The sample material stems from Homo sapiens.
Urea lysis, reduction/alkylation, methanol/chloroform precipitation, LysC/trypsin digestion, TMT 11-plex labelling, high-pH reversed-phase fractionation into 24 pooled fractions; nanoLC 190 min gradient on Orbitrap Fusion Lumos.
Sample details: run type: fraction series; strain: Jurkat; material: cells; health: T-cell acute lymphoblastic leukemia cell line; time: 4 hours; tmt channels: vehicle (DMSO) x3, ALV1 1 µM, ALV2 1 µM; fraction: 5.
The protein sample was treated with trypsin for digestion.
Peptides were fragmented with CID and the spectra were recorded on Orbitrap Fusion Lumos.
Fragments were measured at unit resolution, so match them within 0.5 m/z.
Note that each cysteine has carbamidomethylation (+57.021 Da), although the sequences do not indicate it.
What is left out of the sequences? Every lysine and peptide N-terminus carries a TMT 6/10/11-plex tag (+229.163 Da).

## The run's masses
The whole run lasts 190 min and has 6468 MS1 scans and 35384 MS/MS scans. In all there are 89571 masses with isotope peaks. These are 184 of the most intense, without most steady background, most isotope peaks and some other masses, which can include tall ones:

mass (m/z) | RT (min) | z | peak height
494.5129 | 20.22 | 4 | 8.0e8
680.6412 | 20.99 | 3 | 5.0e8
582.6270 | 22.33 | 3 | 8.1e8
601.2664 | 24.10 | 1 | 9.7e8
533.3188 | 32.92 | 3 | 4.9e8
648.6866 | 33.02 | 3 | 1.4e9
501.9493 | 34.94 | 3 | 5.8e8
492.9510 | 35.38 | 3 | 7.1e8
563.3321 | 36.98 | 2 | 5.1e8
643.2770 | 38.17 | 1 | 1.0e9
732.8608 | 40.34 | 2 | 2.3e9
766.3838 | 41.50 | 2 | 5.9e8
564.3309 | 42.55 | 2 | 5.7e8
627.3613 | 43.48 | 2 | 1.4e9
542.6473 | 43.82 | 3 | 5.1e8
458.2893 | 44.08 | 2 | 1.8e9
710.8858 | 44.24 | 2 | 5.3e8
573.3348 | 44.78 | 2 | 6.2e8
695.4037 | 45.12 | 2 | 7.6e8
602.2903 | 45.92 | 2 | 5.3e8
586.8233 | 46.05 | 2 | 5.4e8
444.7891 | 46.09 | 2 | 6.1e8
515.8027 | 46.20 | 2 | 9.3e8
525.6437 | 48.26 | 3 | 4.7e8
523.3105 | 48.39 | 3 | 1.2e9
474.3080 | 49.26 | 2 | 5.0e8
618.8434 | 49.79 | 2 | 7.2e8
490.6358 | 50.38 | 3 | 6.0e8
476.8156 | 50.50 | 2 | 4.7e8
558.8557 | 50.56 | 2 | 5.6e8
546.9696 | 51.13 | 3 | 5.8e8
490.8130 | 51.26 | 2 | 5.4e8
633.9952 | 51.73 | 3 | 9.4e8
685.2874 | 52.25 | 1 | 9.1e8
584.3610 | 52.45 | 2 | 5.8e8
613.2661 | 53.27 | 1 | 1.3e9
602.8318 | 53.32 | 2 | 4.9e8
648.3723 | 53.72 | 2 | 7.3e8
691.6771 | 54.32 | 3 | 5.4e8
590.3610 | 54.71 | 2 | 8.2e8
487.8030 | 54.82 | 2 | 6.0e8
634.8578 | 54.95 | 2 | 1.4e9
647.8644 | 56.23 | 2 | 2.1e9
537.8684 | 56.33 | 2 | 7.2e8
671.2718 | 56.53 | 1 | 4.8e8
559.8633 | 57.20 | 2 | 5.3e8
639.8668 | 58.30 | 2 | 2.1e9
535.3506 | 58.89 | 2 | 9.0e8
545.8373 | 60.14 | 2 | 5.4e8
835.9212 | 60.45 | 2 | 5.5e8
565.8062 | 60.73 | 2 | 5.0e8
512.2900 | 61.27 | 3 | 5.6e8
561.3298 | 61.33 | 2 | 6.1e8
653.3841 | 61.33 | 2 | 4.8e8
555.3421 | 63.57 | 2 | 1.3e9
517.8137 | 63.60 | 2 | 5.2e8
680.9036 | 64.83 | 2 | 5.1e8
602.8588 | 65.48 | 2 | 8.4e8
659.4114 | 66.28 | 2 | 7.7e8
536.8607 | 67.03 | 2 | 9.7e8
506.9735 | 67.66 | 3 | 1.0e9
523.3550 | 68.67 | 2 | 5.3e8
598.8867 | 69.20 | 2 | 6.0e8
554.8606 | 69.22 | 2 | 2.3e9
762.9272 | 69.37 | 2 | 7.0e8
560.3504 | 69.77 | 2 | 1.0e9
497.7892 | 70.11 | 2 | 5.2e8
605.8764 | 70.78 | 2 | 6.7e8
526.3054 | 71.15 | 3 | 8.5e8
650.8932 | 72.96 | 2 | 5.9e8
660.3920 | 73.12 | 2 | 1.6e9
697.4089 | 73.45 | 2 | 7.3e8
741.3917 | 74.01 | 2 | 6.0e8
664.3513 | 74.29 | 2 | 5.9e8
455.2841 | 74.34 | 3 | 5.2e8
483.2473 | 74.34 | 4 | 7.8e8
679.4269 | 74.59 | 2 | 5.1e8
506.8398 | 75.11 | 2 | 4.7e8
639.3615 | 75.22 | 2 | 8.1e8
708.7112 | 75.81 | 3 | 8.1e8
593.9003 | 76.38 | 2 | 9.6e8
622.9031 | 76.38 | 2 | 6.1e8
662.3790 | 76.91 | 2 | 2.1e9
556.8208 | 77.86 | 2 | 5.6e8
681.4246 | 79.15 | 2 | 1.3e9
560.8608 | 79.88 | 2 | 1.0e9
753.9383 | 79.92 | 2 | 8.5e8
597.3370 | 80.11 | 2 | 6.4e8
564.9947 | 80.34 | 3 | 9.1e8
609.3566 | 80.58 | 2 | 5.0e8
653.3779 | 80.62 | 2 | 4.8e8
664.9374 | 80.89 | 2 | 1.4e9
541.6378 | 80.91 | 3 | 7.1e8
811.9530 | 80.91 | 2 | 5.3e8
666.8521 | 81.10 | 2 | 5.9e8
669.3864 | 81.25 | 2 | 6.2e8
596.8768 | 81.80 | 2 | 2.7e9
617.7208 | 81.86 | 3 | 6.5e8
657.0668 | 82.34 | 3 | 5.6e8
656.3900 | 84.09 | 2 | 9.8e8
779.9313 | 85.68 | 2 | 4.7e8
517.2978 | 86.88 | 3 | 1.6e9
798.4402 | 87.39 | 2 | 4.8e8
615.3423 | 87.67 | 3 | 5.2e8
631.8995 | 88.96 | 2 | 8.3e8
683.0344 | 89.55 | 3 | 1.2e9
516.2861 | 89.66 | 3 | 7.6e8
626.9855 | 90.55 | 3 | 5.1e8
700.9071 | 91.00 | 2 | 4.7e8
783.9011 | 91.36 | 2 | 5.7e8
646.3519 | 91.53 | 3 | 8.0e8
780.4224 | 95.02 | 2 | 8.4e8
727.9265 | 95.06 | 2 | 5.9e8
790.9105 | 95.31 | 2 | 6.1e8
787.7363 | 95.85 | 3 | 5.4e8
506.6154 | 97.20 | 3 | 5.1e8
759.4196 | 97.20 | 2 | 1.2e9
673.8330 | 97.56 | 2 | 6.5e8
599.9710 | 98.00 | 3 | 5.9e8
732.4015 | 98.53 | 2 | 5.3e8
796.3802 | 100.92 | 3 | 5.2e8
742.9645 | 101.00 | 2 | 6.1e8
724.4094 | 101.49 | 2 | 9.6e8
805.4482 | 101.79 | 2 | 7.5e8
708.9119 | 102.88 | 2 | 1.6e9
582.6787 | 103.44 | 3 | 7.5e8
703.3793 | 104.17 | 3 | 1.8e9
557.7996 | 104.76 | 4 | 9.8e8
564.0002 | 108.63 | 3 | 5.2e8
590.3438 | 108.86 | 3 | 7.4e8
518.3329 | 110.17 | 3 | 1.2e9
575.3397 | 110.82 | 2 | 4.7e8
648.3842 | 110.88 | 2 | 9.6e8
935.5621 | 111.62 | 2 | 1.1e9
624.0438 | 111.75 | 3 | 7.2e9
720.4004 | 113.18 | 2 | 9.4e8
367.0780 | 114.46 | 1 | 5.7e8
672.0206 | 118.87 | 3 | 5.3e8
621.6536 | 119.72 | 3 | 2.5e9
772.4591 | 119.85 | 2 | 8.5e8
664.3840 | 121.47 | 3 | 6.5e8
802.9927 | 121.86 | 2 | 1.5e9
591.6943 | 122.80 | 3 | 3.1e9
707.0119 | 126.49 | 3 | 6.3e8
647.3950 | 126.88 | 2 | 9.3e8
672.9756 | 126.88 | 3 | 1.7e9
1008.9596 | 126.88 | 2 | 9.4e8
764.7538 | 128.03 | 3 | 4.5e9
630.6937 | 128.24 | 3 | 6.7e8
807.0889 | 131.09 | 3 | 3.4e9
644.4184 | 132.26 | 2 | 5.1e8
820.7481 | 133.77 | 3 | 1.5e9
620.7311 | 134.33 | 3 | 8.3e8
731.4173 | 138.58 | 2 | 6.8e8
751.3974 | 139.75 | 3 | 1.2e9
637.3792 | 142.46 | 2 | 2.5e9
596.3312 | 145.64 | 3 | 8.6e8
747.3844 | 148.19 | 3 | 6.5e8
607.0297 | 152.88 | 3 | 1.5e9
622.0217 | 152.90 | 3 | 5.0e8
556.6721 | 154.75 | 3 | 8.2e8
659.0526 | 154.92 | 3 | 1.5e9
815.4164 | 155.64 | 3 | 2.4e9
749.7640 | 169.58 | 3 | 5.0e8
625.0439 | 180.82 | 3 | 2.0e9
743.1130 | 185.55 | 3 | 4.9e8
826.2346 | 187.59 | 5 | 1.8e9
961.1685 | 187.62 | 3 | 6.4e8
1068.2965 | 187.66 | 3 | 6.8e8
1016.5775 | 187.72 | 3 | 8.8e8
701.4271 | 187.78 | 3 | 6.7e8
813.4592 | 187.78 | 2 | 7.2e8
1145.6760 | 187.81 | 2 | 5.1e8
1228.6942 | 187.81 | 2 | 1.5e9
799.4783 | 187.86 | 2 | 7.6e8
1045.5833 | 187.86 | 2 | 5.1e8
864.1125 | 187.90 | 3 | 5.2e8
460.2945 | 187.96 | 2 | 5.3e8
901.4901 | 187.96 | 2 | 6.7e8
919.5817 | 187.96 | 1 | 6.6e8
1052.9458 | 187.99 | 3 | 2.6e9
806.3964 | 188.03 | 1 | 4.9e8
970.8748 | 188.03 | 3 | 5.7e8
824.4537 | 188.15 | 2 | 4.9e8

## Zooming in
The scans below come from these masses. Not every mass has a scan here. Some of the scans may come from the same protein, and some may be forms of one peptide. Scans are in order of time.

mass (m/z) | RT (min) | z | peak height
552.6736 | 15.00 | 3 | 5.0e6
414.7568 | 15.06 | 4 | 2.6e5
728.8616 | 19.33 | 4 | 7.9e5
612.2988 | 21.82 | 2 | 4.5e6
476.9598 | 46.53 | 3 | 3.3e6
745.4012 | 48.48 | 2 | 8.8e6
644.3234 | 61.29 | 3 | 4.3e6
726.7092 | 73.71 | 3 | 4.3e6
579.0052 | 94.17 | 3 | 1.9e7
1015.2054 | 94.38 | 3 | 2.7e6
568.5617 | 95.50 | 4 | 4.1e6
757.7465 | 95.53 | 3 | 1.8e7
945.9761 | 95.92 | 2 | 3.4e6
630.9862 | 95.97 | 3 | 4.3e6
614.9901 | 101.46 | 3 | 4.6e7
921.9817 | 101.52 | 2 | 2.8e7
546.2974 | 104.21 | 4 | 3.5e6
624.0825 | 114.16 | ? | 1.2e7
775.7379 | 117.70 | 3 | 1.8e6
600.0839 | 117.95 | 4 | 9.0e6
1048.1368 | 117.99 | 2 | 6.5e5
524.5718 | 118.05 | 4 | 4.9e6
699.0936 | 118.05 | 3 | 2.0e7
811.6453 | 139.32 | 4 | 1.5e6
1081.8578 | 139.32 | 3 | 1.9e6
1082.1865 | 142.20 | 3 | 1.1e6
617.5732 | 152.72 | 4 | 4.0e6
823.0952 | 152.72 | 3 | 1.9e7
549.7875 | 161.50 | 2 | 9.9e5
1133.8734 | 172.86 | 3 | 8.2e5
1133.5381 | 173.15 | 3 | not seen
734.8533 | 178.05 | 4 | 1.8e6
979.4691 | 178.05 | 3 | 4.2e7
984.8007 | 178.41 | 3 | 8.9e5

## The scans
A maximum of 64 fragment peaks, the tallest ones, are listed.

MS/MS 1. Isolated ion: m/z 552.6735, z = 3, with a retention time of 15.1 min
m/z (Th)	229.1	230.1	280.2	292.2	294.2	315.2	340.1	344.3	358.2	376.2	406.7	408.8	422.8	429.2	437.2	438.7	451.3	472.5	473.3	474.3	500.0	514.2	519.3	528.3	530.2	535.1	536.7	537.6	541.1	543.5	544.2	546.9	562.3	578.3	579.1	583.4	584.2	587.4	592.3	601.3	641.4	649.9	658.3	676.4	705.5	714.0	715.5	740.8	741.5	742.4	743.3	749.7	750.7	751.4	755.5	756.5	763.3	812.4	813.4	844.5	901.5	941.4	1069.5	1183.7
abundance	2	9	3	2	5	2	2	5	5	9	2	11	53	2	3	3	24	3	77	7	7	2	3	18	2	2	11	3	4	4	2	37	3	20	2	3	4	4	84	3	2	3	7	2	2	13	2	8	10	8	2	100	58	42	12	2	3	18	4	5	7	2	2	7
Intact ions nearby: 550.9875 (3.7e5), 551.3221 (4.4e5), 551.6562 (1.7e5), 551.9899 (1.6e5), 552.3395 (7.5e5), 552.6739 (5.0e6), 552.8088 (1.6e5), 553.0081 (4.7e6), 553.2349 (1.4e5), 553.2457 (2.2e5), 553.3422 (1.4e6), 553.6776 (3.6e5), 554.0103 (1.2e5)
Possible sequences:
1) KQEGPGQPK: 99%
Marked peaks: 592.3: b7^2, 473.3: y2, 422.8: b3^2, 546.9: p-18^3, 451.3: b4^2, 528.3: b6^2, 812.4: y6, 755.5: y5, 376.2: y1, 474.3: y2+i, 1183.7: b7, 500.0: b5^2, 901.5: b4, 844.5: b3, 294.2: b1^2, 587.4: b1, 813.4: y6+i, 519.3: b6-18^2, 601.3: y3, 941.4: y7, 715.5: b2, 1069.5: y8, 756.5: y5+i

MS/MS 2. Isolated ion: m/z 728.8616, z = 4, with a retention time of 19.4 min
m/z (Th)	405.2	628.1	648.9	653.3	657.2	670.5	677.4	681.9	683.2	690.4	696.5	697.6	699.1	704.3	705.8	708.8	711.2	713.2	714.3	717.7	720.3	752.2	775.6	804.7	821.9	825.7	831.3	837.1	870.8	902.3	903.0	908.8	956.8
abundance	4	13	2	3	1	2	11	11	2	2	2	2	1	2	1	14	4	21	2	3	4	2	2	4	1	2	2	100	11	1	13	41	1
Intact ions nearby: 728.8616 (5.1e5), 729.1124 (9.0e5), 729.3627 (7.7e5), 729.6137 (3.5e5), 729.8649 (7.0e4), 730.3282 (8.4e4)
Possible sequences: no peptide assigned

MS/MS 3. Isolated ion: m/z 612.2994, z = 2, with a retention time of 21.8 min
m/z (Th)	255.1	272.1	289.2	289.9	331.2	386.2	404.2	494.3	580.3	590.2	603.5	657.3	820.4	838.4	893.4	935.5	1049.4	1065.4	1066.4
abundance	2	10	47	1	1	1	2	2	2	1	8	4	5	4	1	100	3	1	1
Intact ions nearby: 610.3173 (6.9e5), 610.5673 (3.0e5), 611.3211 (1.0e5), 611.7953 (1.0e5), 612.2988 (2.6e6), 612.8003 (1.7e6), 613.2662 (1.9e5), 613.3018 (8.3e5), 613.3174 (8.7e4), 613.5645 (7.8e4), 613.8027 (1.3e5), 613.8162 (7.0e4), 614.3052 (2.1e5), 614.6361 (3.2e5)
Possible sequences:
1) TYYYN(+0.98)NR: 99%
Marked peaks: 935.5: b5, 289.2: y2, 272.1: y2-17, 603.5: p-18^2, 820.4: b4, 657.3: b3, 1049.4: b6, 494.3: b2, 404.2: y3, 331.2: b1, 386.2: y3-18

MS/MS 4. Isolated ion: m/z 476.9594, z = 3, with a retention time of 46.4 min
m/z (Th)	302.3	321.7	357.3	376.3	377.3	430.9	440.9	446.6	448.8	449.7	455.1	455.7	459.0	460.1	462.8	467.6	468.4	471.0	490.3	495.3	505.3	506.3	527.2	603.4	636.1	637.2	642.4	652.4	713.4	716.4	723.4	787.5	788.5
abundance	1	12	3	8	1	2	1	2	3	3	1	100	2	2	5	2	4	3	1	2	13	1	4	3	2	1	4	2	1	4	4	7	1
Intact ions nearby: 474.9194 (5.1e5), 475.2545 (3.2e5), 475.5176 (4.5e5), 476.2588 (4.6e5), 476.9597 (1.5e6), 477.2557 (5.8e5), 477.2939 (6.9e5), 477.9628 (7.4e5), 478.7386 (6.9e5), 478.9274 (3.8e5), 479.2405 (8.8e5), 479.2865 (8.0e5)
Possible sequences:
1) M(+15.99)ILLAHEK: 99%
Marked peaks: 505.3: y2, 321.7: y3^2, 376.3: y1, 787.5: b5, 462.8: b6^2, 642.4: y3, 716.4: b4, 357.3: y4^2, 603.4: b3, 713.4: y4, 788.5: b5+i, 506.3: y2+i

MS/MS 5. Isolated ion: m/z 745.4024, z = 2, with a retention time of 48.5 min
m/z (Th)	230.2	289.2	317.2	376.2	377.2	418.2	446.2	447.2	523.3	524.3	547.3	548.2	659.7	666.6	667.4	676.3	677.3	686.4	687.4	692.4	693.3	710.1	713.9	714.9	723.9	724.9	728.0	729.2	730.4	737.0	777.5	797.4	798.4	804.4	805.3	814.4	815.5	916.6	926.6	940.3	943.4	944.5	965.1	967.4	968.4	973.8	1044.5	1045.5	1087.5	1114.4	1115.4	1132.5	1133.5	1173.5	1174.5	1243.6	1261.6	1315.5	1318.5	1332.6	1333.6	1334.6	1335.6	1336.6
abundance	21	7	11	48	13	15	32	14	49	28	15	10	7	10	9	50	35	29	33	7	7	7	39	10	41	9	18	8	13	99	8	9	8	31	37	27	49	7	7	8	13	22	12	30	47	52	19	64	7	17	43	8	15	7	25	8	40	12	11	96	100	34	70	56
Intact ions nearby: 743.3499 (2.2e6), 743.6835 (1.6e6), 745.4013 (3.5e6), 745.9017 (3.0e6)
Possible sequences:
1) SETEQYFK: 99%
Marked peaks: 676.3: b4, 523.3: y2, 376.2: y1, 446.2: b2, 804.4: b5, 967.4: b6, 686.4: y3, 814.4: y4, 1044.5: y6, 1114.4: b7, 547.3: b3, 418.2: a2, 943.4: y5, 377.2: y1+i, 317.2: b1, 797.4: y4-17, 926.6: y5-17, 1173.5: y7, 289.2: a1

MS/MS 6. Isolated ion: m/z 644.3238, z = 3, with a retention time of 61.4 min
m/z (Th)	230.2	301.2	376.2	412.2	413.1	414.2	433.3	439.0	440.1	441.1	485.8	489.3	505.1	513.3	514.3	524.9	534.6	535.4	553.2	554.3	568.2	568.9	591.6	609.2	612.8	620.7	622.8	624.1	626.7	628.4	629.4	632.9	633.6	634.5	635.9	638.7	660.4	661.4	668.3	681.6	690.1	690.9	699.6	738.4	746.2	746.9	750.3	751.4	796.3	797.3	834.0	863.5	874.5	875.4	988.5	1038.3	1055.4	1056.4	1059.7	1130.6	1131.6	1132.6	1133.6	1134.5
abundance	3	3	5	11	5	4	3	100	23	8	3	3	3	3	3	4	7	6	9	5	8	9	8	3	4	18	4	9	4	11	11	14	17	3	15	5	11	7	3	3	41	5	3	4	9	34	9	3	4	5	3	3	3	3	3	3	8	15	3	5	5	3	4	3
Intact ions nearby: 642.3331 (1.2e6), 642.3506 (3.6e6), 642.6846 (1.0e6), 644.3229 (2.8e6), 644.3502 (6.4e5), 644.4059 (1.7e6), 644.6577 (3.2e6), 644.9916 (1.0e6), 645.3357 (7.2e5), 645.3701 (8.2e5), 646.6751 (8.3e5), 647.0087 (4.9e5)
Possible sequences: not identified

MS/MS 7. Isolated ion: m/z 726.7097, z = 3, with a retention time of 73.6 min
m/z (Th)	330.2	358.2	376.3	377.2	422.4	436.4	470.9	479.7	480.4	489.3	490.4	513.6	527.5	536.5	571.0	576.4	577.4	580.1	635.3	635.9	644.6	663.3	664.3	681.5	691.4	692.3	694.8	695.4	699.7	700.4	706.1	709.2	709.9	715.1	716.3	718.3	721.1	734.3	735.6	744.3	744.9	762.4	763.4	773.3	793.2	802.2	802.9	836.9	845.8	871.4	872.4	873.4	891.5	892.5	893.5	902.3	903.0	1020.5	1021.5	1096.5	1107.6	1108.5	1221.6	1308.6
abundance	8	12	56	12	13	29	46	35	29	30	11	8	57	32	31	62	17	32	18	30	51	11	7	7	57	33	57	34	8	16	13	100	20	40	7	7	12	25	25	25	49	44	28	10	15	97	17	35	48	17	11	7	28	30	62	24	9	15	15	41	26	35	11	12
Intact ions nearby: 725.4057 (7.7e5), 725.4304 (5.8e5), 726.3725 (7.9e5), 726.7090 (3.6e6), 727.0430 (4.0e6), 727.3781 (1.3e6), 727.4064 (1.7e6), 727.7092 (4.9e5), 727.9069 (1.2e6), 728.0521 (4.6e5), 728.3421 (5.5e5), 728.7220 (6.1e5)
Possible sequences:
1) TSMNAHSLSEEADSLK: 99%
Marked peaks: 709.2: b11^2, 802.2: b13^2, 576.4: y3, 691.4: y4, 376.3: y1, 644.6: b10^2, 845.8: b14^2, 762.4: y5, 479.7: b7^2, 692.3: y4+i, 536.5: b8^2, 580.1: b9^2, 489.3: y2, 436.4: b6^2, 891.5: y6, 763.4: y5+i, 1107.6: y8, 734.3: b5, 744.3: b12^2 or y5-18, 902.3: b15^2, 635.3: a4 or b10-18^2, 577.4: y3+i, 871.4: b6, 1020.5: y7, 358.2: y1-18, 377.2: y1+i, 721.1: p-18^3, 663.3: b4, 872.4: b6+i, 490.4: y2+i, 699.7: b11-18^2

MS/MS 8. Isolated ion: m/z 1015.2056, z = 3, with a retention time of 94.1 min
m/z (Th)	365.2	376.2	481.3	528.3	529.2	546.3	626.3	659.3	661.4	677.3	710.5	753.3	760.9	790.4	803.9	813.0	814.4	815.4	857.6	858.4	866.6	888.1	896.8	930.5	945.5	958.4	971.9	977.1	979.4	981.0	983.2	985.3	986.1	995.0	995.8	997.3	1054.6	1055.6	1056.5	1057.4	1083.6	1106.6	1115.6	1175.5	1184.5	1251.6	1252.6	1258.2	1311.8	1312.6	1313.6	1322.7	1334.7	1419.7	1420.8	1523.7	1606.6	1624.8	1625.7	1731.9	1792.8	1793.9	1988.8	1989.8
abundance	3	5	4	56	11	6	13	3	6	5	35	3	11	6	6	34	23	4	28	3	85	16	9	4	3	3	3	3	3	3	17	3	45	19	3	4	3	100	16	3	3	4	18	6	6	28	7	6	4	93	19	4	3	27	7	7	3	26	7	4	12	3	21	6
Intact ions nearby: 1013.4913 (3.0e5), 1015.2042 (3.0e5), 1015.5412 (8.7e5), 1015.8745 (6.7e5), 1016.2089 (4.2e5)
Possible sequences:
1) TPTPSTPGDTQPNTPAPVPPAEDGIK: 99%
Marked peaks: 1055.6: y8, 1312.6: b11, 866.6: y15^2, 528.3: y8^2 or y3-18, 986.1: b18-18^2, 710.5: y12^2, 813.0: b14^2, 1251.6: y10, 857.6: y15-18^2, 1419.7: y12, 1624.8: b14, 814.4: b6, 1988.8: b18, 995.0: b18^2, 1313.6: b11+i, 1115.6: y20^2, 888.1: b16-18^2, 1056.5: y8+i, 626.3: b4, 1792.8: b16, 760.9: y13^2, 896.8: b16^2, 1523.7: b13, 1625.7: b14+i, 1420.8: y12+i, 1252.6: y10+i, 803.9: b14-18^2, 790.4: y5, 1258.2: y23^2, 1989.8: b18+i, 1184.5: b10, 546.3: y3, 661.4: y4, 376.2: y1, 930.5: y16^2, 1106.6: y20-18^2, 1731.9: y15, 1322.7: y11, 815.4: b6+i, 1606.6: b14-18, 945.5: b17^2, 753.3: b13-18^2, 981.0: y17^2, 1793.9: b16+i, 958.4: y7, 1334.7: b25^2

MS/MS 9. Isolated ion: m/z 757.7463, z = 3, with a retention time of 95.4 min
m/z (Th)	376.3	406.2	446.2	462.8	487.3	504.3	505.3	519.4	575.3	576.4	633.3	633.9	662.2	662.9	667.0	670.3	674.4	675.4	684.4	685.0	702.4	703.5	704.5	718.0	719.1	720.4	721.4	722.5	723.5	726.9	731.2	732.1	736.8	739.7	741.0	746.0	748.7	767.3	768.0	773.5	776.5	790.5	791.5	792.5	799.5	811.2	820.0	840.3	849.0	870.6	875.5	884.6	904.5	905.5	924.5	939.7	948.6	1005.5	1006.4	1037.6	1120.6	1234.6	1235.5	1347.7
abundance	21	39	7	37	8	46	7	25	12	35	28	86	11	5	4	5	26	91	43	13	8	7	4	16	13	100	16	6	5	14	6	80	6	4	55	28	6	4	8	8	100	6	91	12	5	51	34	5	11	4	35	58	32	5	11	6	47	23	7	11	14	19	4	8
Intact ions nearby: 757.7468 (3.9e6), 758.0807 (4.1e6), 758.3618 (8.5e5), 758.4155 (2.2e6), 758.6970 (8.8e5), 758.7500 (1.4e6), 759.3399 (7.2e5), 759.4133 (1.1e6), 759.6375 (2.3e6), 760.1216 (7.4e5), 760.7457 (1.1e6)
Possible sequences:
1) TDEVHLLNDTLASEQK: 99%
Marked peaks: 776.5: b12^2, 720.4: y4, 791.5: y5, 675.4: b10-18^2, 633.9: b9^2, 732.1: b11-18^2, 884.6: b14^2, 741.0: b11^2, 811.2: b13-18^2, 948.6: b15^2, 504.3: y2, 684.4: b10^2, 406.2: b5^2, 462.8: b6^2, 875.5: b14-18^2, 576.4: b8^2, 820.0: b13^2, 904.5: y6, 633.3: y3, 674.4: b4 or y10^2, 519.4: b7^2, 1005.5: y7, 376.3: y1, 1234.6: y9, 721.4: y4+i, 1120.6: y8, 575.3: b3, 792.5: y5+i, 849.0: y13^2, 924.5: b6, 1037.6: b7, 1347.7: y10, 487.3: y2-17, 773.5: y5-18, 702.4: y4-18, 505.3: y2+i, 446.2: b2, 1006.4: y7+i, 939.7: b15-18^2, 790.5: y12-18^2, 905.5: y6+i, 799.5: y12^2, 1235.5: y9+i

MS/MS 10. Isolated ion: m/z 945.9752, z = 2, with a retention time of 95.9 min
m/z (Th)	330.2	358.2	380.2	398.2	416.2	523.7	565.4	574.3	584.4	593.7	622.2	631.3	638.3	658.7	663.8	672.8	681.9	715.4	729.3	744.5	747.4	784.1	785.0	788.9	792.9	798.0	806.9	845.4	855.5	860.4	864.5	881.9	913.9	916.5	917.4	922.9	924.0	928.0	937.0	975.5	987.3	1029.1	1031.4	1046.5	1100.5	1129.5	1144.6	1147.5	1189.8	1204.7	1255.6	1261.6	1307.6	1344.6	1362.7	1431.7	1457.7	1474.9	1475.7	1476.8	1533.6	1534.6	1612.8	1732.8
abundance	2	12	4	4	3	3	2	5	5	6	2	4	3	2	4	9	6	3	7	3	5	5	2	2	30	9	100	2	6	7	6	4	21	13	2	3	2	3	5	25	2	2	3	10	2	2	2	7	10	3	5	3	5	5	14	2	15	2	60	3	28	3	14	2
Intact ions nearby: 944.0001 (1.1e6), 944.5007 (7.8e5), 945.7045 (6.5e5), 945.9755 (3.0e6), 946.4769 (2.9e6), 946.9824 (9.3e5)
Possible sequences:
1) QPEYLDATGGTLHPY: 99%
Marked peaks: 806.9: b13^2, 1475.7: b12, 1533.6: y14, 975.5: b6, 1457.7: b12-18, 1362.7: b11, 1612.8: b13, 916.5: y9, 358.2: b1, 1046.5: b7, 798.0: b13-18^2, 1147.5: b8, 860.4: b5, 729.3: b4-18, 1344.6: b11-18, 1307.6: y12, 937.0: p-18^2, 747.4: b4, 584.4: b3, 398.2: y3-18, 416.2: y3, 1204.7: b9, 1261.6: b10, 1534.6: y14+i, 1476.8: b12+i, 1031.4: y10, 1129.5: b8-18, 917.4: y9+i, 1144.6: y11, 845.4: y8, 330.2: a1

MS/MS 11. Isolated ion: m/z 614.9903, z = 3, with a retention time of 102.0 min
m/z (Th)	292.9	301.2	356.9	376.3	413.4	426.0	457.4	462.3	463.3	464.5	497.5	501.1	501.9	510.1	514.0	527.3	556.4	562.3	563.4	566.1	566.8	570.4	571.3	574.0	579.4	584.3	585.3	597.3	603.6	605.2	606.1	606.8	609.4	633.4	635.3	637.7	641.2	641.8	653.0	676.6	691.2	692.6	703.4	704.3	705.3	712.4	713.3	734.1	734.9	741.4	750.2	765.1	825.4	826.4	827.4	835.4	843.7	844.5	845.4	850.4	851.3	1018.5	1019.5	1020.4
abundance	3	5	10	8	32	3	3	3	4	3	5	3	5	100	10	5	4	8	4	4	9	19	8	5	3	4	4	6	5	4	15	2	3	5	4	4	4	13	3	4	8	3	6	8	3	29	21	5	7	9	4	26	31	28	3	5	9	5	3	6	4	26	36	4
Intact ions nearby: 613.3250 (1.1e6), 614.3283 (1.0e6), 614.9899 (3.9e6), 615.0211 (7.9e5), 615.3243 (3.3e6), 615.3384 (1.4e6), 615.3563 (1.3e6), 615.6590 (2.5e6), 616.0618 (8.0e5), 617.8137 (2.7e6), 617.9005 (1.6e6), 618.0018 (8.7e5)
Possible sequences:
1) APEGQLPAFNEDGLR: 99%
Marked peaks: 510.1: y9^2, 413.4: b6^2, 825.4: b6, 712.4: b5, 1018.5: y9, 356.9: b5^2, 850.4: y7, 703.4: y6, 527.3: b3, 301.2: b1, 851.3: y7+i, 584.3: b4

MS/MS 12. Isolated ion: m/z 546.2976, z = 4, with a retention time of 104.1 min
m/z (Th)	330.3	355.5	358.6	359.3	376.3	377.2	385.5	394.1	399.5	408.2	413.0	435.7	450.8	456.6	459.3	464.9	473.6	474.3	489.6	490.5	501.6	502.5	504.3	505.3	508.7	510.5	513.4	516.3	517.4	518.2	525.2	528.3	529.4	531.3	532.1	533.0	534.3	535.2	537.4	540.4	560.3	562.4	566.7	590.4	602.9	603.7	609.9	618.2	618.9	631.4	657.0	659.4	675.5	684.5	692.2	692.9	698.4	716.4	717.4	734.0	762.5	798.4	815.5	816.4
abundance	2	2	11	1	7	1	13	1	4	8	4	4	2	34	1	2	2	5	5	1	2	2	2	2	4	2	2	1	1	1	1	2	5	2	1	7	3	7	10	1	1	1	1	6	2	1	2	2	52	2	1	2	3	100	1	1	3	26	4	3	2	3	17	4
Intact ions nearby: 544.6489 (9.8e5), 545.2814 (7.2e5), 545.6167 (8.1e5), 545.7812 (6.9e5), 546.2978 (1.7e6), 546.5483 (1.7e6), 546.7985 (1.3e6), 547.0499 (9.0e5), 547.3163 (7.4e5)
Possible sequences:
1) LMANGVMGDGHPLFHK: 99%
Marked peaks: 684.5: y10^2, 618.9: y9^2, 456.6: y10^3, 716.4: b5, 815.5: b6, 358.6: b5^2, 376.3: y1, 590.4: y8^2, 474.3: b2, 717.4: b5+i, 816.4: b6+i, 698.4: b5-18, 798.4: b6-17, 734.0: y11^2, 377.2: y1+i

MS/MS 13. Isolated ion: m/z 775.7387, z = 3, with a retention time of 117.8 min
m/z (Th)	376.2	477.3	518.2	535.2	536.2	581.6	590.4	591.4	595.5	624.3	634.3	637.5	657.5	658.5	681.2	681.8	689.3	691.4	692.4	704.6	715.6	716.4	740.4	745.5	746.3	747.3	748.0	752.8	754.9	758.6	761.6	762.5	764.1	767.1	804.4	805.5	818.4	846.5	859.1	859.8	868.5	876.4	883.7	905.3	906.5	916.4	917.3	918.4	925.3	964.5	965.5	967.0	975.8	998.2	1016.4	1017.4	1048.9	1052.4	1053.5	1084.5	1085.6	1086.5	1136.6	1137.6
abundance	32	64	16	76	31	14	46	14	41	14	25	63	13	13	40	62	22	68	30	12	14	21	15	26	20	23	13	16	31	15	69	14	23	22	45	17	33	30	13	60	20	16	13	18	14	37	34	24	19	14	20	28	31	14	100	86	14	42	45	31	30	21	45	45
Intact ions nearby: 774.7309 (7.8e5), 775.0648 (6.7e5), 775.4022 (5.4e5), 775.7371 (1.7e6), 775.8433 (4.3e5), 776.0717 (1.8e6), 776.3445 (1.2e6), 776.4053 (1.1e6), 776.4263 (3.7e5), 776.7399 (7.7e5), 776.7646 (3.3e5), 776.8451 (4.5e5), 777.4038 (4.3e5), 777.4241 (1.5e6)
Possible sequences: unidentified

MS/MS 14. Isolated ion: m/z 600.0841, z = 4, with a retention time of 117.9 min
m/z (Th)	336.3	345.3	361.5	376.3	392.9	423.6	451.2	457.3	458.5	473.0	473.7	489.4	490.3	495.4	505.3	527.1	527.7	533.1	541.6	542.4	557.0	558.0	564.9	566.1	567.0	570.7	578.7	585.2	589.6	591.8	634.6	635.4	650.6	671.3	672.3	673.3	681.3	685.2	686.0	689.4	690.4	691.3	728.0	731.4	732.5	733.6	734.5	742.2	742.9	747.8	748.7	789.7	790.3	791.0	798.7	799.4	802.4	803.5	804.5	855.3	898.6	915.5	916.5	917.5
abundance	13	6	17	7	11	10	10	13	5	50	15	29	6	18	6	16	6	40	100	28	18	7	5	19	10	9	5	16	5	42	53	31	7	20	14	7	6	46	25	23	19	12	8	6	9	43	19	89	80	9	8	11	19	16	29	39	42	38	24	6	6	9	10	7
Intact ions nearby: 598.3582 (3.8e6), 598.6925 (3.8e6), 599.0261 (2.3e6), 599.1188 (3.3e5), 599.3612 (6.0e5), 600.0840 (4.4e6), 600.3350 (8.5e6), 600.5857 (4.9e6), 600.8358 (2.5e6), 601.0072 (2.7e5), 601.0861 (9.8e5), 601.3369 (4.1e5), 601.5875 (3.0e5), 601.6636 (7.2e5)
Possible sequences:
1) VCLSILNTWHGRPEEK: 99%
Marked peaks: 541.6: y7^2, 742.2: y10^2, 634.6: y8^2 or y3, 473.0: y6^2, 685.2: y9^2, 802.4: b5, 533.1: y11^3, 489.4: b2, 798.7: y11^2, 689.4: b4, 671.3: b4-18, 566.1: b8^2, 457.3: y9^3, 423.6: y8^3, 915.5: b6, 570.7: y12^3, 376.3: y1, 505.3: y2, 731.4: y4, 855.3: y12^2, 490.3: b2+i

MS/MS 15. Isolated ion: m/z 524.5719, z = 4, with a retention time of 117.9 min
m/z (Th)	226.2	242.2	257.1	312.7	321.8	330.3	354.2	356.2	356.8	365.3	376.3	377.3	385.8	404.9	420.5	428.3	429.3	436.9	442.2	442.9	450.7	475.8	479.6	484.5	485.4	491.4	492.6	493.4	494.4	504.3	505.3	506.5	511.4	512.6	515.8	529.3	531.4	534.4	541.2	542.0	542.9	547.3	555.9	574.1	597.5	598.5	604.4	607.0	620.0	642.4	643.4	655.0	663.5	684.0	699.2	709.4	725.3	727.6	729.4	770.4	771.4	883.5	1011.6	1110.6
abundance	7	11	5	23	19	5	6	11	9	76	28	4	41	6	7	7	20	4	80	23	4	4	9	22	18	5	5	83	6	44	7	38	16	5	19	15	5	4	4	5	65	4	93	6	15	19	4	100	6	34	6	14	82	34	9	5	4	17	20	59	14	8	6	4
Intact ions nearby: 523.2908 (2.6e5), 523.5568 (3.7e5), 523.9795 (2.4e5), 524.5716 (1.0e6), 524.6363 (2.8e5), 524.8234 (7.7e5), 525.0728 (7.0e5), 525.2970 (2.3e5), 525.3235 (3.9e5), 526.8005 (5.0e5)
Possible sequences:
1) VVTIQLQVQQPQQK: 99%
Marked peaks: 607.0: y8^2, 555.9: b8^2, 493.4: y6^2, 663.5: y9^2, 442.2: b6^2, 365.3: y4^2, 542.9: y7^2, 770.4: b5, 504.3: y2, 385.8: b5^2, 506.5: b7^2, 642.4: b4, 684.0: b10^2, 376.3: y1, 429.3: y5^2, 729.4: y4, 321.8: b4^2, 727.6: y10^2, 511.4: b3-18, 529.3: b3, 771.4: b5+i, 883.5: b6, 505.3: y2+i, 428.3: b2, 620.0: b9^2, 643.4: b4+i, 1011.6: b7, 1110.6: b8, 377.3: y1+i

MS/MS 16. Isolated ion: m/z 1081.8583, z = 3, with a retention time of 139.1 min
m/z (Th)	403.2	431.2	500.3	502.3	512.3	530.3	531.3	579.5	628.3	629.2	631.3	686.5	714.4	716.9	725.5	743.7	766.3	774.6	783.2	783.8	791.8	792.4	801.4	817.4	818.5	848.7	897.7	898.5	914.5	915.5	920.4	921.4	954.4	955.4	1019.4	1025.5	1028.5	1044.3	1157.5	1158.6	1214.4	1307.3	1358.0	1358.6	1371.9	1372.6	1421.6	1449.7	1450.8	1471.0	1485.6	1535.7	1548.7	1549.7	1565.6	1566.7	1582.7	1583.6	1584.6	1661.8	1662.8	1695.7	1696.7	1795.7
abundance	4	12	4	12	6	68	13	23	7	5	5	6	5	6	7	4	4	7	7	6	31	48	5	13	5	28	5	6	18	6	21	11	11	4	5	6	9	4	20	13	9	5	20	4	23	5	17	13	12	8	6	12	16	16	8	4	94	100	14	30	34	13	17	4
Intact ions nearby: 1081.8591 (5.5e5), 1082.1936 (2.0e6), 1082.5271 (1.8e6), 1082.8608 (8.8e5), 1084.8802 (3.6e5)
Possible sequences:
1) NSVPSSLNEYEVLPNGCEAHWEVVER: 99%
Marked peaks: 1583.6: y13+i, 1582.7: y13, 530.3: b3, 1662.8: b13+i, 791.8: y13^2, 1661.8: b13, 848.7: y14^2, 579.5: b9^2, 1371.9: b22^2, 1358.0: y23^2, 1157.5: b9, 914.5: b7, 1696.7: y14+i, 1548.7: b12, 1549.7: b12+i, 1449.7: b11, 817.4: y6, 1695.7: y14, 531.3: b3+i, 1158.6: b9+i, 1535.7: b25^2, 431.2: b2, 502.3: y4, 954.4: y7, 1214.4: b20^2, 1028.5: b8, 1565.6: y13-17, 1025.5: y8, 512.3: b3-18, 915.5: b7+i, 1485.6: y12, 818.5: y6+i, 631.3: y5, 1307.3: b21^2, 801.4: b6, 714.4: b5, 955.4: y7+i, 1566.7: y13-17+i

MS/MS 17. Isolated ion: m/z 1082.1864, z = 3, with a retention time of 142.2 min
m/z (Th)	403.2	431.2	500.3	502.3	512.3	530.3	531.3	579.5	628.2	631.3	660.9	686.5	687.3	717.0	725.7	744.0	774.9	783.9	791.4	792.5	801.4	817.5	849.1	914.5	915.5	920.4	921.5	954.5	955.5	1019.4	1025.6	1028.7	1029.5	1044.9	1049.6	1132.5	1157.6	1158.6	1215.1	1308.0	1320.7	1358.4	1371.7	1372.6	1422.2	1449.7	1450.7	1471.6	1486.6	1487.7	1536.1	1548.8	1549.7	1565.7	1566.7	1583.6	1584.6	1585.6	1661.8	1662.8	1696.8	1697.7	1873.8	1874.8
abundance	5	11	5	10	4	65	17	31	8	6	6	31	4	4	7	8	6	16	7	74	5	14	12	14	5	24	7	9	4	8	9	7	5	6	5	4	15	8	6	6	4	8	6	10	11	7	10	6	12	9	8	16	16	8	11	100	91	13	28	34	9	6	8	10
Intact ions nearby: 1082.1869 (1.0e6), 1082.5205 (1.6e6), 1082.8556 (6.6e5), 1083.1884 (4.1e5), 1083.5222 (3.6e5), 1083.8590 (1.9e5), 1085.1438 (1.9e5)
Against scan 16, the neutral mass is about 0.98 Da heavier. Shared peaks include that scan's b25^2, y4, y5, y6, y7, y8, y14^2 and y23^2.
Possible sequences:
1) NSVPSSLNEYEVLPN(+0.98)GCEAHWEVVER: 95%
Marked peaks: 1583.6: y13, 1584.6: y13+i, 792.5: y13^2, 530.3: b3, 1662.8: b13+i, 579.5: b9^2, 686.5: y11^2, 1661.8: b13, 531.3: b3+i, 1548.8: b12, 1549.7: b12+i, 1157.6: b9, 817.5: y6, 914.5: b7, 849.1: y14^2, 1486.6: y12, 431.2: b2, 1566.7: y13-17, 1372.6: b22^2, 502.3: y4, 1874.8: b15+i, 1025.6: y8, 1487.7: y12+i, 954.5: y7, 1696.8: y14, 1565.7: y13-18, 1536.1: b25^2, 1158.6: b9+i, 744.0: y12^2, 1873.8: b15, 1358.4: y23^2, 1028.7: b8, 1449.7: b11, 774.9: b12^2, 1371.7: y11, 631.3: y5, 1697.7: y14+i, 660.9: b10^2, 801.4: b6, 915.5: b7+i, 1029.5: b8+i, 512.3: b3-18, 1320.7: b10, 955.5: y7+i

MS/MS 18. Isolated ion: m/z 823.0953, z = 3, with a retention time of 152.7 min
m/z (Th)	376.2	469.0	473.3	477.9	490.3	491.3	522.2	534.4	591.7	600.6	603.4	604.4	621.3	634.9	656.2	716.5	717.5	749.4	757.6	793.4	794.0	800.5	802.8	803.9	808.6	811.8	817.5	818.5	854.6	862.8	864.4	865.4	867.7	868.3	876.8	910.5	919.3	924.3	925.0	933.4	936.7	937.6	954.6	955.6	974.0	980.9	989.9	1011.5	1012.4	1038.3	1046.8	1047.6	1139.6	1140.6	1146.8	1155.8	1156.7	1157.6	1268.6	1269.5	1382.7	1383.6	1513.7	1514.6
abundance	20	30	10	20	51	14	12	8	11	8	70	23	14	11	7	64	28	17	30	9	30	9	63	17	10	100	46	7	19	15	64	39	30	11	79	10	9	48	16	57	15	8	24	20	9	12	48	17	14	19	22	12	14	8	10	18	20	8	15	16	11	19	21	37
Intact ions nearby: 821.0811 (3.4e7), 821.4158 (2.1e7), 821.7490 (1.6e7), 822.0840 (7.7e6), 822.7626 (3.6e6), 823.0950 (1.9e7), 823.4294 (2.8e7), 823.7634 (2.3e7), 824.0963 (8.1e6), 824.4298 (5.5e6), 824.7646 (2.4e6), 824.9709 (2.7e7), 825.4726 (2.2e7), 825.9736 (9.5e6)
Possible sequences:
1) YEVQDFQENMHTLLNK: 99%
Marked peaks: 876.8: b12^2, 603.4: y3, 864.4: b5, 716.5: y4, 802.8: y11^2, 933.4: b13^2, 490.3: y2, 989.9: b14^2, 924.3: y13^2, 817.5: y5, 865.4: b5+i, 757.6: b10^2, 717.5: y4+i, 954.6: y6, 604.4: y3+i, 1046.8: b15^2, 1513.7: b10, 477.9: y6^2, 376.2: y1, 1038.3: y15^2, 749.4: b4, 1011.5: b6, 1268.6: b8, 936.7: y6-18, 491.3: y2+i, 621.3: b3, 1012.4: b6+i, 1139.6: b7, 980.9: b14-17^2 or b14-18^2, 522.2: b2, 1382.7: b9, 634.9: b8^2, 473.3: y2-17, 800.5: y5-17, 1140.6: b7+i, 600.6: y8^2, 534.4: y7-18^2, 818.5: y5+i

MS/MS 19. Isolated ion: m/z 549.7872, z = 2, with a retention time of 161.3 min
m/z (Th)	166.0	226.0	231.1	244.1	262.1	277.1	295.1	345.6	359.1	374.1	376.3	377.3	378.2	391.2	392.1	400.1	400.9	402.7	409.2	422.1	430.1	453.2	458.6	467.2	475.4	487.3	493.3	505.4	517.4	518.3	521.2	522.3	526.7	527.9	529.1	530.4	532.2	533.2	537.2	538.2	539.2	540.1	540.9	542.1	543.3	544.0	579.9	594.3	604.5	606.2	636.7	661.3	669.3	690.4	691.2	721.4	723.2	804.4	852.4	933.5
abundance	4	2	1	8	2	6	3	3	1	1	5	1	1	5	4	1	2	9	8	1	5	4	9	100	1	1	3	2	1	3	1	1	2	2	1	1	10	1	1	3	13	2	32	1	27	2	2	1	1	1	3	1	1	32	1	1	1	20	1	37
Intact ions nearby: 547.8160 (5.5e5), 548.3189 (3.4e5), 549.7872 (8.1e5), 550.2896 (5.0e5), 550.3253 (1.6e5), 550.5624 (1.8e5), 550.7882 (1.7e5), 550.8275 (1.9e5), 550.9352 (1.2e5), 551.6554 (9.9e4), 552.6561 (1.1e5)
Possible sequences:
1) EALFNEF: 99%
Marked peaks: 933.5: b6, 540.9: p-18^2, 690.4: b4, 543.3: b3, 804.4: b5, 539.2: y4-17, 409.2: y3, 277.1: y2-18, 391.2: y3-18, 166.0: y1, 295.1: y2, 538.2: y4-18, 540.1: y4-17+i

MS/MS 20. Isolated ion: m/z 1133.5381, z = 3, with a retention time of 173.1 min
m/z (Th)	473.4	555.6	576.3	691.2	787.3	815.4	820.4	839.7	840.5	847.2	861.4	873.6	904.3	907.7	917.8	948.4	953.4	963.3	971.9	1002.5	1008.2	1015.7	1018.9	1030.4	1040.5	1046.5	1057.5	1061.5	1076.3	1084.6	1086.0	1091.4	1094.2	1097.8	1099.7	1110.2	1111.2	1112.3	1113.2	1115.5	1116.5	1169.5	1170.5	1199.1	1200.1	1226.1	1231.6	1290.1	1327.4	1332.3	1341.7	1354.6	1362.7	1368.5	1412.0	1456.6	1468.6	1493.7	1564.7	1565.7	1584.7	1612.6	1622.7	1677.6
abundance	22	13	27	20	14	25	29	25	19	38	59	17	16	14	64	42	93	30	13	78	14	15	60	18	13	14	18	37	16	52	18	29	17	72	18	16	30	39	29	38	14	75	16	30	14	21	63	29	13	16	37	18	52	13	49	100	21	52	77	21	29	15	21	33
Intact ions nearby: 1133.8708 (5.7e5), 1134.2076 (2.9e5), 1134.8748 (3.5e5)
Possible sequences:
1) GEGESANQPEIDQHLAMMVALQEDIQCR: 99%
Marked peaks: 1456.6: b12, 953.4: b16^2, 1002.5: b8, 1564.7: y13, 1169.5: b20^2, 917.8: b15^2, 1231.6: y10, 1018.9: b17^2, 861.4: b14^2, 1084.6: b18^2, 1493.7: y12, 1362.7: y11, 1412.0: b24^2, 948.4: y7, 1115.5: y9-17, 1341.7: b11, 1061.5: y8, 1677.6: y14, 1199.1: y20^2, 1584.7: b13, 1290.1: b22^2, 820.4: y6, 576.3: y4, 839.7: y14^2, 1565.7: y13+i, 1468.6: b25^2, 1226.1: b21^2, 691.2: y5, 1086.0: y18^2, 1354.6: b23^2, 904.3: y23^3, 1612.6: b27^2, 907.7: y15^2, 1116.5: y9-17+i, 971.9: y16^2

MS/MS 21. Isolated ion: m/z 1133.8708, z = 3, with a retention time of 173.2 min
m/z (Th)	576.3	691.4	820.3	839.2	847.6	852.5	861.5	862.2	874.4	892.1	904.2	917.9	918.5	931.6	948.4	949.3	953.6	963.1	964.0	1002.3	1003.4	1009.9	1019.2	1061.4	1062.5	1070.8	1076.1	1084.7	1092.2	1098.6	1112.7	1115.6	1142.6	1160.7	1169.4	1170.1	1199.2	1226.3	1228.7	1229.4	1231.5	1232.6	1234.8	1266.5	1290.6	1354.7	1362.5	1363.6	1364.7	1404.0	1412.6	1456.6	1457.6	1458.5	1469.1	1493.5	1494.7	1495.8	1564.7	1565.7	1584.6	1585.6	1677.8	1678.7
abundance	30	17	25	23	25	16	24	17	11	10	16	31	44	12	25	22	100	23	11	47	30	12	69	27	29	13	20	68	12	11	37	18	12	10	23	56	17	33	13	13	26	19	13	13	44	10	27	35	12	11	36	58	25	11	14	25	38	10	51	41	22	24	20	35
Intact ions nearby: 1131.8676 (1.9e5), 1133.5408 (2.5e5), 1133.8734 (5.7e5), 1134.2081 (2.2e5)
Possible sequences:
1) GEGESANQPEIDQHLAMMVALQEDIQCR via the M+1 peak: 50%
2) GEGESANQPEIDQHLAMMVALQ(+0.98)EDIQCR: 30%
Marked peaks, taking the likeliest candidate: 953.6: b16^2, 1019.2: b17^2, 1084.7: b18^2, 1456.6: b12, 1564.7: y13, 1002.3: b8, 1290.6: b22^2, 1565.7: y13+i, 1412.6: b24^2, 1226.3: b21^2, 917.9: b15^2, 1003.4: b8+i, 576.3: y4, 1061.4: y8, 1362.5: y11, 1231.5: y10, 1457.6: b12+i, 1493.5: y12, 948.4: y7, 820.3: y6, 861.5: b14^2, 1585.6: b13+i, 1169.4: b20^2, 1584.6: b13, 1677.8: y14, 1232.6: y10+i, 1199.2: y20^2, 904.2: y23^3, 852.5: b14-18^2, 1469.1: b25^2, 1009.9: b17-18^2, 874.4: b7, 1354.7: b23^2, 1160.7: b20-18^2

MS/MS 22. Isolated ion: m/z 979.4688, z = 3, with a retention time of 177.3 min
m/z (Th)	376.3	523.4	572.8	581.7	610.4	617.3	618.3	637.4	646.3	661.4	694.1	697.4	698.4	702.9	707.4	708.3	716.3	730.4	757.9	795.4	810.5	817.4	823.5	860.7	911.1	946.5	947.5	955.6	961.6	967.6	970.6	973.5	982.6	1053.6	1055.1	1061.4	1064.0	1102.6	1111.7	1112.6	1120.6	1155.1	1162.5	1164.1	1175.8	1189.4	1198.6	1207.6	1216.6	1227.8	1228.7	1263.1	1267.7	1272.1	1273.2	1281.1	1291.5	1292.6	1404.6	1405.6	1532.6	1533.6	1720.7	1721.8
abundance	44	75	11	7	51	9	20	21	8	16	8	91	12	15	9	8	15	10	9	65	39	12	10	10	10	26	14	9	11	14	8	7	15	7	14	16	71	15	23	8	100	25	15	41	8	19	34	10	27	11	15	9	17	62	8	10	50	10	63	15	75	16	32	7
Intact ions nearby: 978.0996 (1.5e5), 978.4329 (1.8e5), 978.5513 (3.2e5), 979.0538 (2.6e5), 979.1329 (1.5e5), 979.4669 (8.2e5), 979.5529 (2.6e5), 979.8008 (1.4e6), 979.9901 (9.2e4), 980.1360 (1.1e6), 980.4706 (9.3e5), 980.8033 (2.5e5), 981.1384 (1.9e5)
Possible sequences:
1) NQDETEDTELQGMNEYLSSFK: 99%
Marked peaks: 1120.6: b17^2, 697.4: y4, 523.4: y2, 1532.6: b11, 1064.0: b16^2, 795.4: b12^2, 1404.6: b10 or y10, 1272.1: b20-18^2, 610.4: y3, 1291.5: b9, 376.3: y1, 1164.1: b18^2, 810.5: y5, 1198.6: b19-18^2 or y8-18, 1720.7: b13, 1216.6: y8, 946.5: b6, 1155.1: b18-18^2, 1533.6: b11+i, 1061.4: b7, 1102.6: y7, 982.6: b15^2, 716.3: b4, 1162.5: b8, 702.9: y10^2 or b10^2, 1055.1: b16-18^2, 947.5: b6+i, 817.4: b5, 698.4: y4+i, 860.7: b13^2, 1292.6: b9+i, 1281.1: b20^2, 1207.6: b19^2, 823.5: y12^2, 757.9: b11-18^2 or y11-18^2, 955.6: y6-18, 1175.8: y18^2, 646.3: b9^2, 581.7: b8^2, 1721.8: b13+i

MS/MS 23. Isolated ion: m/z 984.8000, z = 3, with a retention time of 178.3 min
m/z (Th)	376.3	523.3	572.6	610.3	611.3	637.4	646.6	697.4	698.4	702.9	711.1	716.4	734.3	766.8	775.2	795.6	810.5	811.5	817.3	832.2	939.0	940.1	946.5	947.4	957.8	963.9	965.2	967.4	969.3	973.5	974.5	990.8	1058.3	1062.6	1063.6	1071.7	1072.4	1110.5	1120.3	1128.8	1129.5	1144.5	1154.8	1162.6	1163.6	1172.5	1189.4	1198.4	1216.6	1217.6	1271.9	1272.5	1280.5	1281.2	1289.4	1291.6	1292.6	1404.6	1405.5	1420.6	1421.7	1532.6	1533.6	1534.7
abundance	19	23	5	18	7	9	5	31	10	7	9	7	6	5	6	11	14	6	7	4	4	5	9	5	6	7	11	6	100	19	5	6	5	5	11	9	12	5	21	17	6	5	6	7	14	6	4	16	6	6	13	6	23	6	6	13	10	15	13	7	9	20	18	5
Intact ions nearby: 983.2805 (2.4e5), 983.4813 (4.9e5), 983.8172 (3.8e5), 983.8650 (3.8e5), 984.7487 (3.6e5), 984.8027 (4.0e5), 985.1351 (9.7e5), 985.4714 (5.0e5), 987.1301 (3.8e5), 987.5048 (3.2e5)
Compared with scan 22, the neutral mass is about 15.99 Da heavier. Shared peaks include that scan's b11, b12^2, y1, y2, y3, y4, y5 and y8. Shifted by that mass, divided by the ion's charge: scan 22's b16^2 to 1072.4, b17^2 to 1128.8.
Possible sequences:
1) NQDETEDTELQGM(+15.99)NEYLSSFK: 99%
Marked peaks: 697.4: y4, 523.3: y2, 1532.6: b11, 376.3: y1, 973.5: y6, 1533.6: b11+i, 610.3: y3, 1128.8: b17^2, 1404.6: b10, 810.5: y5, 1291.6: b9, 1405.5: b10+i, 1072.4: b16^2, 795.6: b12^2, 1292.6: b9+i, 698.4: y4+i, 946.5: b6 or y14^2, 711.1: y10^2, 611.3: y3+i, 702.9: b10^2, 716.4: b4, 1162.6: b8, 1420.6: y10, 817.3: b5, 1216.6: y8, 811.5: y5+i, 974.5: y6+i, 1144.5: b8-18, 766.8: b11^2

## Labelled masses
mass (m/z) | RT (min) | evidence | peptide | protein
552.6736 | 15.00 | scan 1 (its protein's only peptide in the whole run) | KQEGPGQPK | PRKRIP1 (rests on one peptide)
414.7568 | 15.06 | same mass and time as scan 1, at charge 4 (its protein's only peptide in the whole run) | KQEGPGQPK | PRKRIP1 (rests on one peptide)
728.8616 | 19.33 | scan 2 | unknown | -
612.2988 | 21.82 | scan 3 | TYYYN(+0.98)NR | TCERG1
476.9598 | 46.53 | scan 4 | M(+15.99)ILLAHEK | DUS1L
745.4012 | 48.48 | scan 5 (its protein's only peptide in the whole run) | SETEQYFK | CEP95 (rests on one peptide)
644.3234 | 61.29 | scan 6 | unknown | -
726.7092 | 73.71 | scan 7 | TSMNAHSLSEEADSLK | AKAP9
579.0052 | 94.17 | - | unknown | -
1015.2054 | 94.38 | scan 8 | TPTPSTPGDTQPNTPAPVPPAEDGIK | CHD4
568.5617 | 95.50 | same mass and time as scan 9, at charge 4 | TDEVHLLNDTLASEQK | AKAP9
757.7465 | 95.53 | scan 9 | TDEVHLLNDTLASEQK | AKAP9
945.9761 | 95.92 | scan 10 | QPEYLDATGGTLHPY | CHD4
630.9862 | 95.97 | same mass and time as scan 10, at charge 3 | QPEYLDATGGTLHPY | CHD4
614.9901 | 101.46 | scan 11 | APEGQLPAFNEDGLR | GINS1
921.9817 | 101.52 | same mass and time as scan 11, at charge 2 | APEGQLPAFNEDGLR | GINS1
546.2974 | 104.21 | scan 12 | LMANGVMGDGHPLFHK | CHD8
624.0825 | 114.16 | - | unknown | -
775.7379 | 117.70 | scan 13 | unknown | -
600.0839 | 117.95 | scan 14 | VCLSILNTWHGRPEEK | BIRC6
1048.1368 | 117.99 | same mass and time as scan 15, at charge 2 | VVTIQLQVQQPQQK | CHD8
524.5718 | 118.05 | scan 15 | VVTIQLQVQQPQQK | CHD8
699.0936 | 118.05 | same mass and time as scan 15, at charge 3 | VVTIQLQVQQPQQK | CHD8
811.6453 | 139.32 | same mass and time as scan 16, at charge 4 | NSVPSSLNEYEVLPNGCEAHWEVVER | TBC1D13
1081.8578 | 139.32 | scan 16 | NSVPSSLNEYEVLPNGCEAHWEVVER | TBC1D13
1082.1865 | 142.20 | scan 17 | NSVPSSLNEYEVLPN(+0.98)GCEAHWEVVER | TBC1D13
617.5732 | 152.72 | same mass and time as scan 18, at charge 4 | YEVQDFQENMHTLLNK | AKAP9
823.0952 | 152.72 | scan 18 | YEVQDFQENMHTLLNK | AKAP9
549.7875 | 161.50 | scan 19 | EALFNEF | TCERG1
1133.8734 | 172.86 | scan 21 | GEGESANQPEIDQHLAMMVALQEDIQCR via the M+1 peak (only a guess) | BIRC6, if the peptide is right
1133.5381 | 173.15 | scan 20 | GEGESANQPEIDQHLAMMVALQEDIQCR | BIRC6
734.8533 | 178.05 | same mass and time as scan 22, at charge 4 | NQDETEDTELQGMNEYLSSFK | CHD4
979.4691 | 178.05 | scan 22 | NQDETEDTELQGMNEYLSSFK | CHD4
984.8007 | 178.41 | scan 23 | NQDETEDTELQGM(+15.99)NEYLSSFK | CHD4

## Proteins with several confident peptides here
- Scans 3 and 19: 2 peptides of Transcription elongation regulator 1 (TCERG1, O14776). These scans cover residues 445-451 and 770-776 of its 1098 residues.
- Scans 7, 9 and 18: 3 peptides of A-kinase anchor protein 9 (AKAP9, Q99996). These scans cover residues 1247-1262, 2370-2385 and 3200-3215 of its 3907 residues.
- Scans 8, 10, 22 and 23: 3 peptides of Chromodomain-helicase-DNA-binding protein 4 (CHD4, Q14839). These scans cover residues 715-729, 1261-1281 and 1540-1565 of its 1912 residues.
- Scans 12 and 15: 2 peptides of Chromodomain-helicase-DNA-binding protein 8 (CHD8, Q9HCK8). These scans cover residues 337-350 and 2270-2285 of its 2581 residues.
- Scans 14 and 20: 2 peptides of Dual E2 ubiquitin-conjugating enzyme/E3 ubiquitin-protein ligase BIRC6 (BIRC6, Q9NR09). These scans cover residues 1900-1927 and 4665-4680 of its 4857 residues. Scan 21 may belong here too.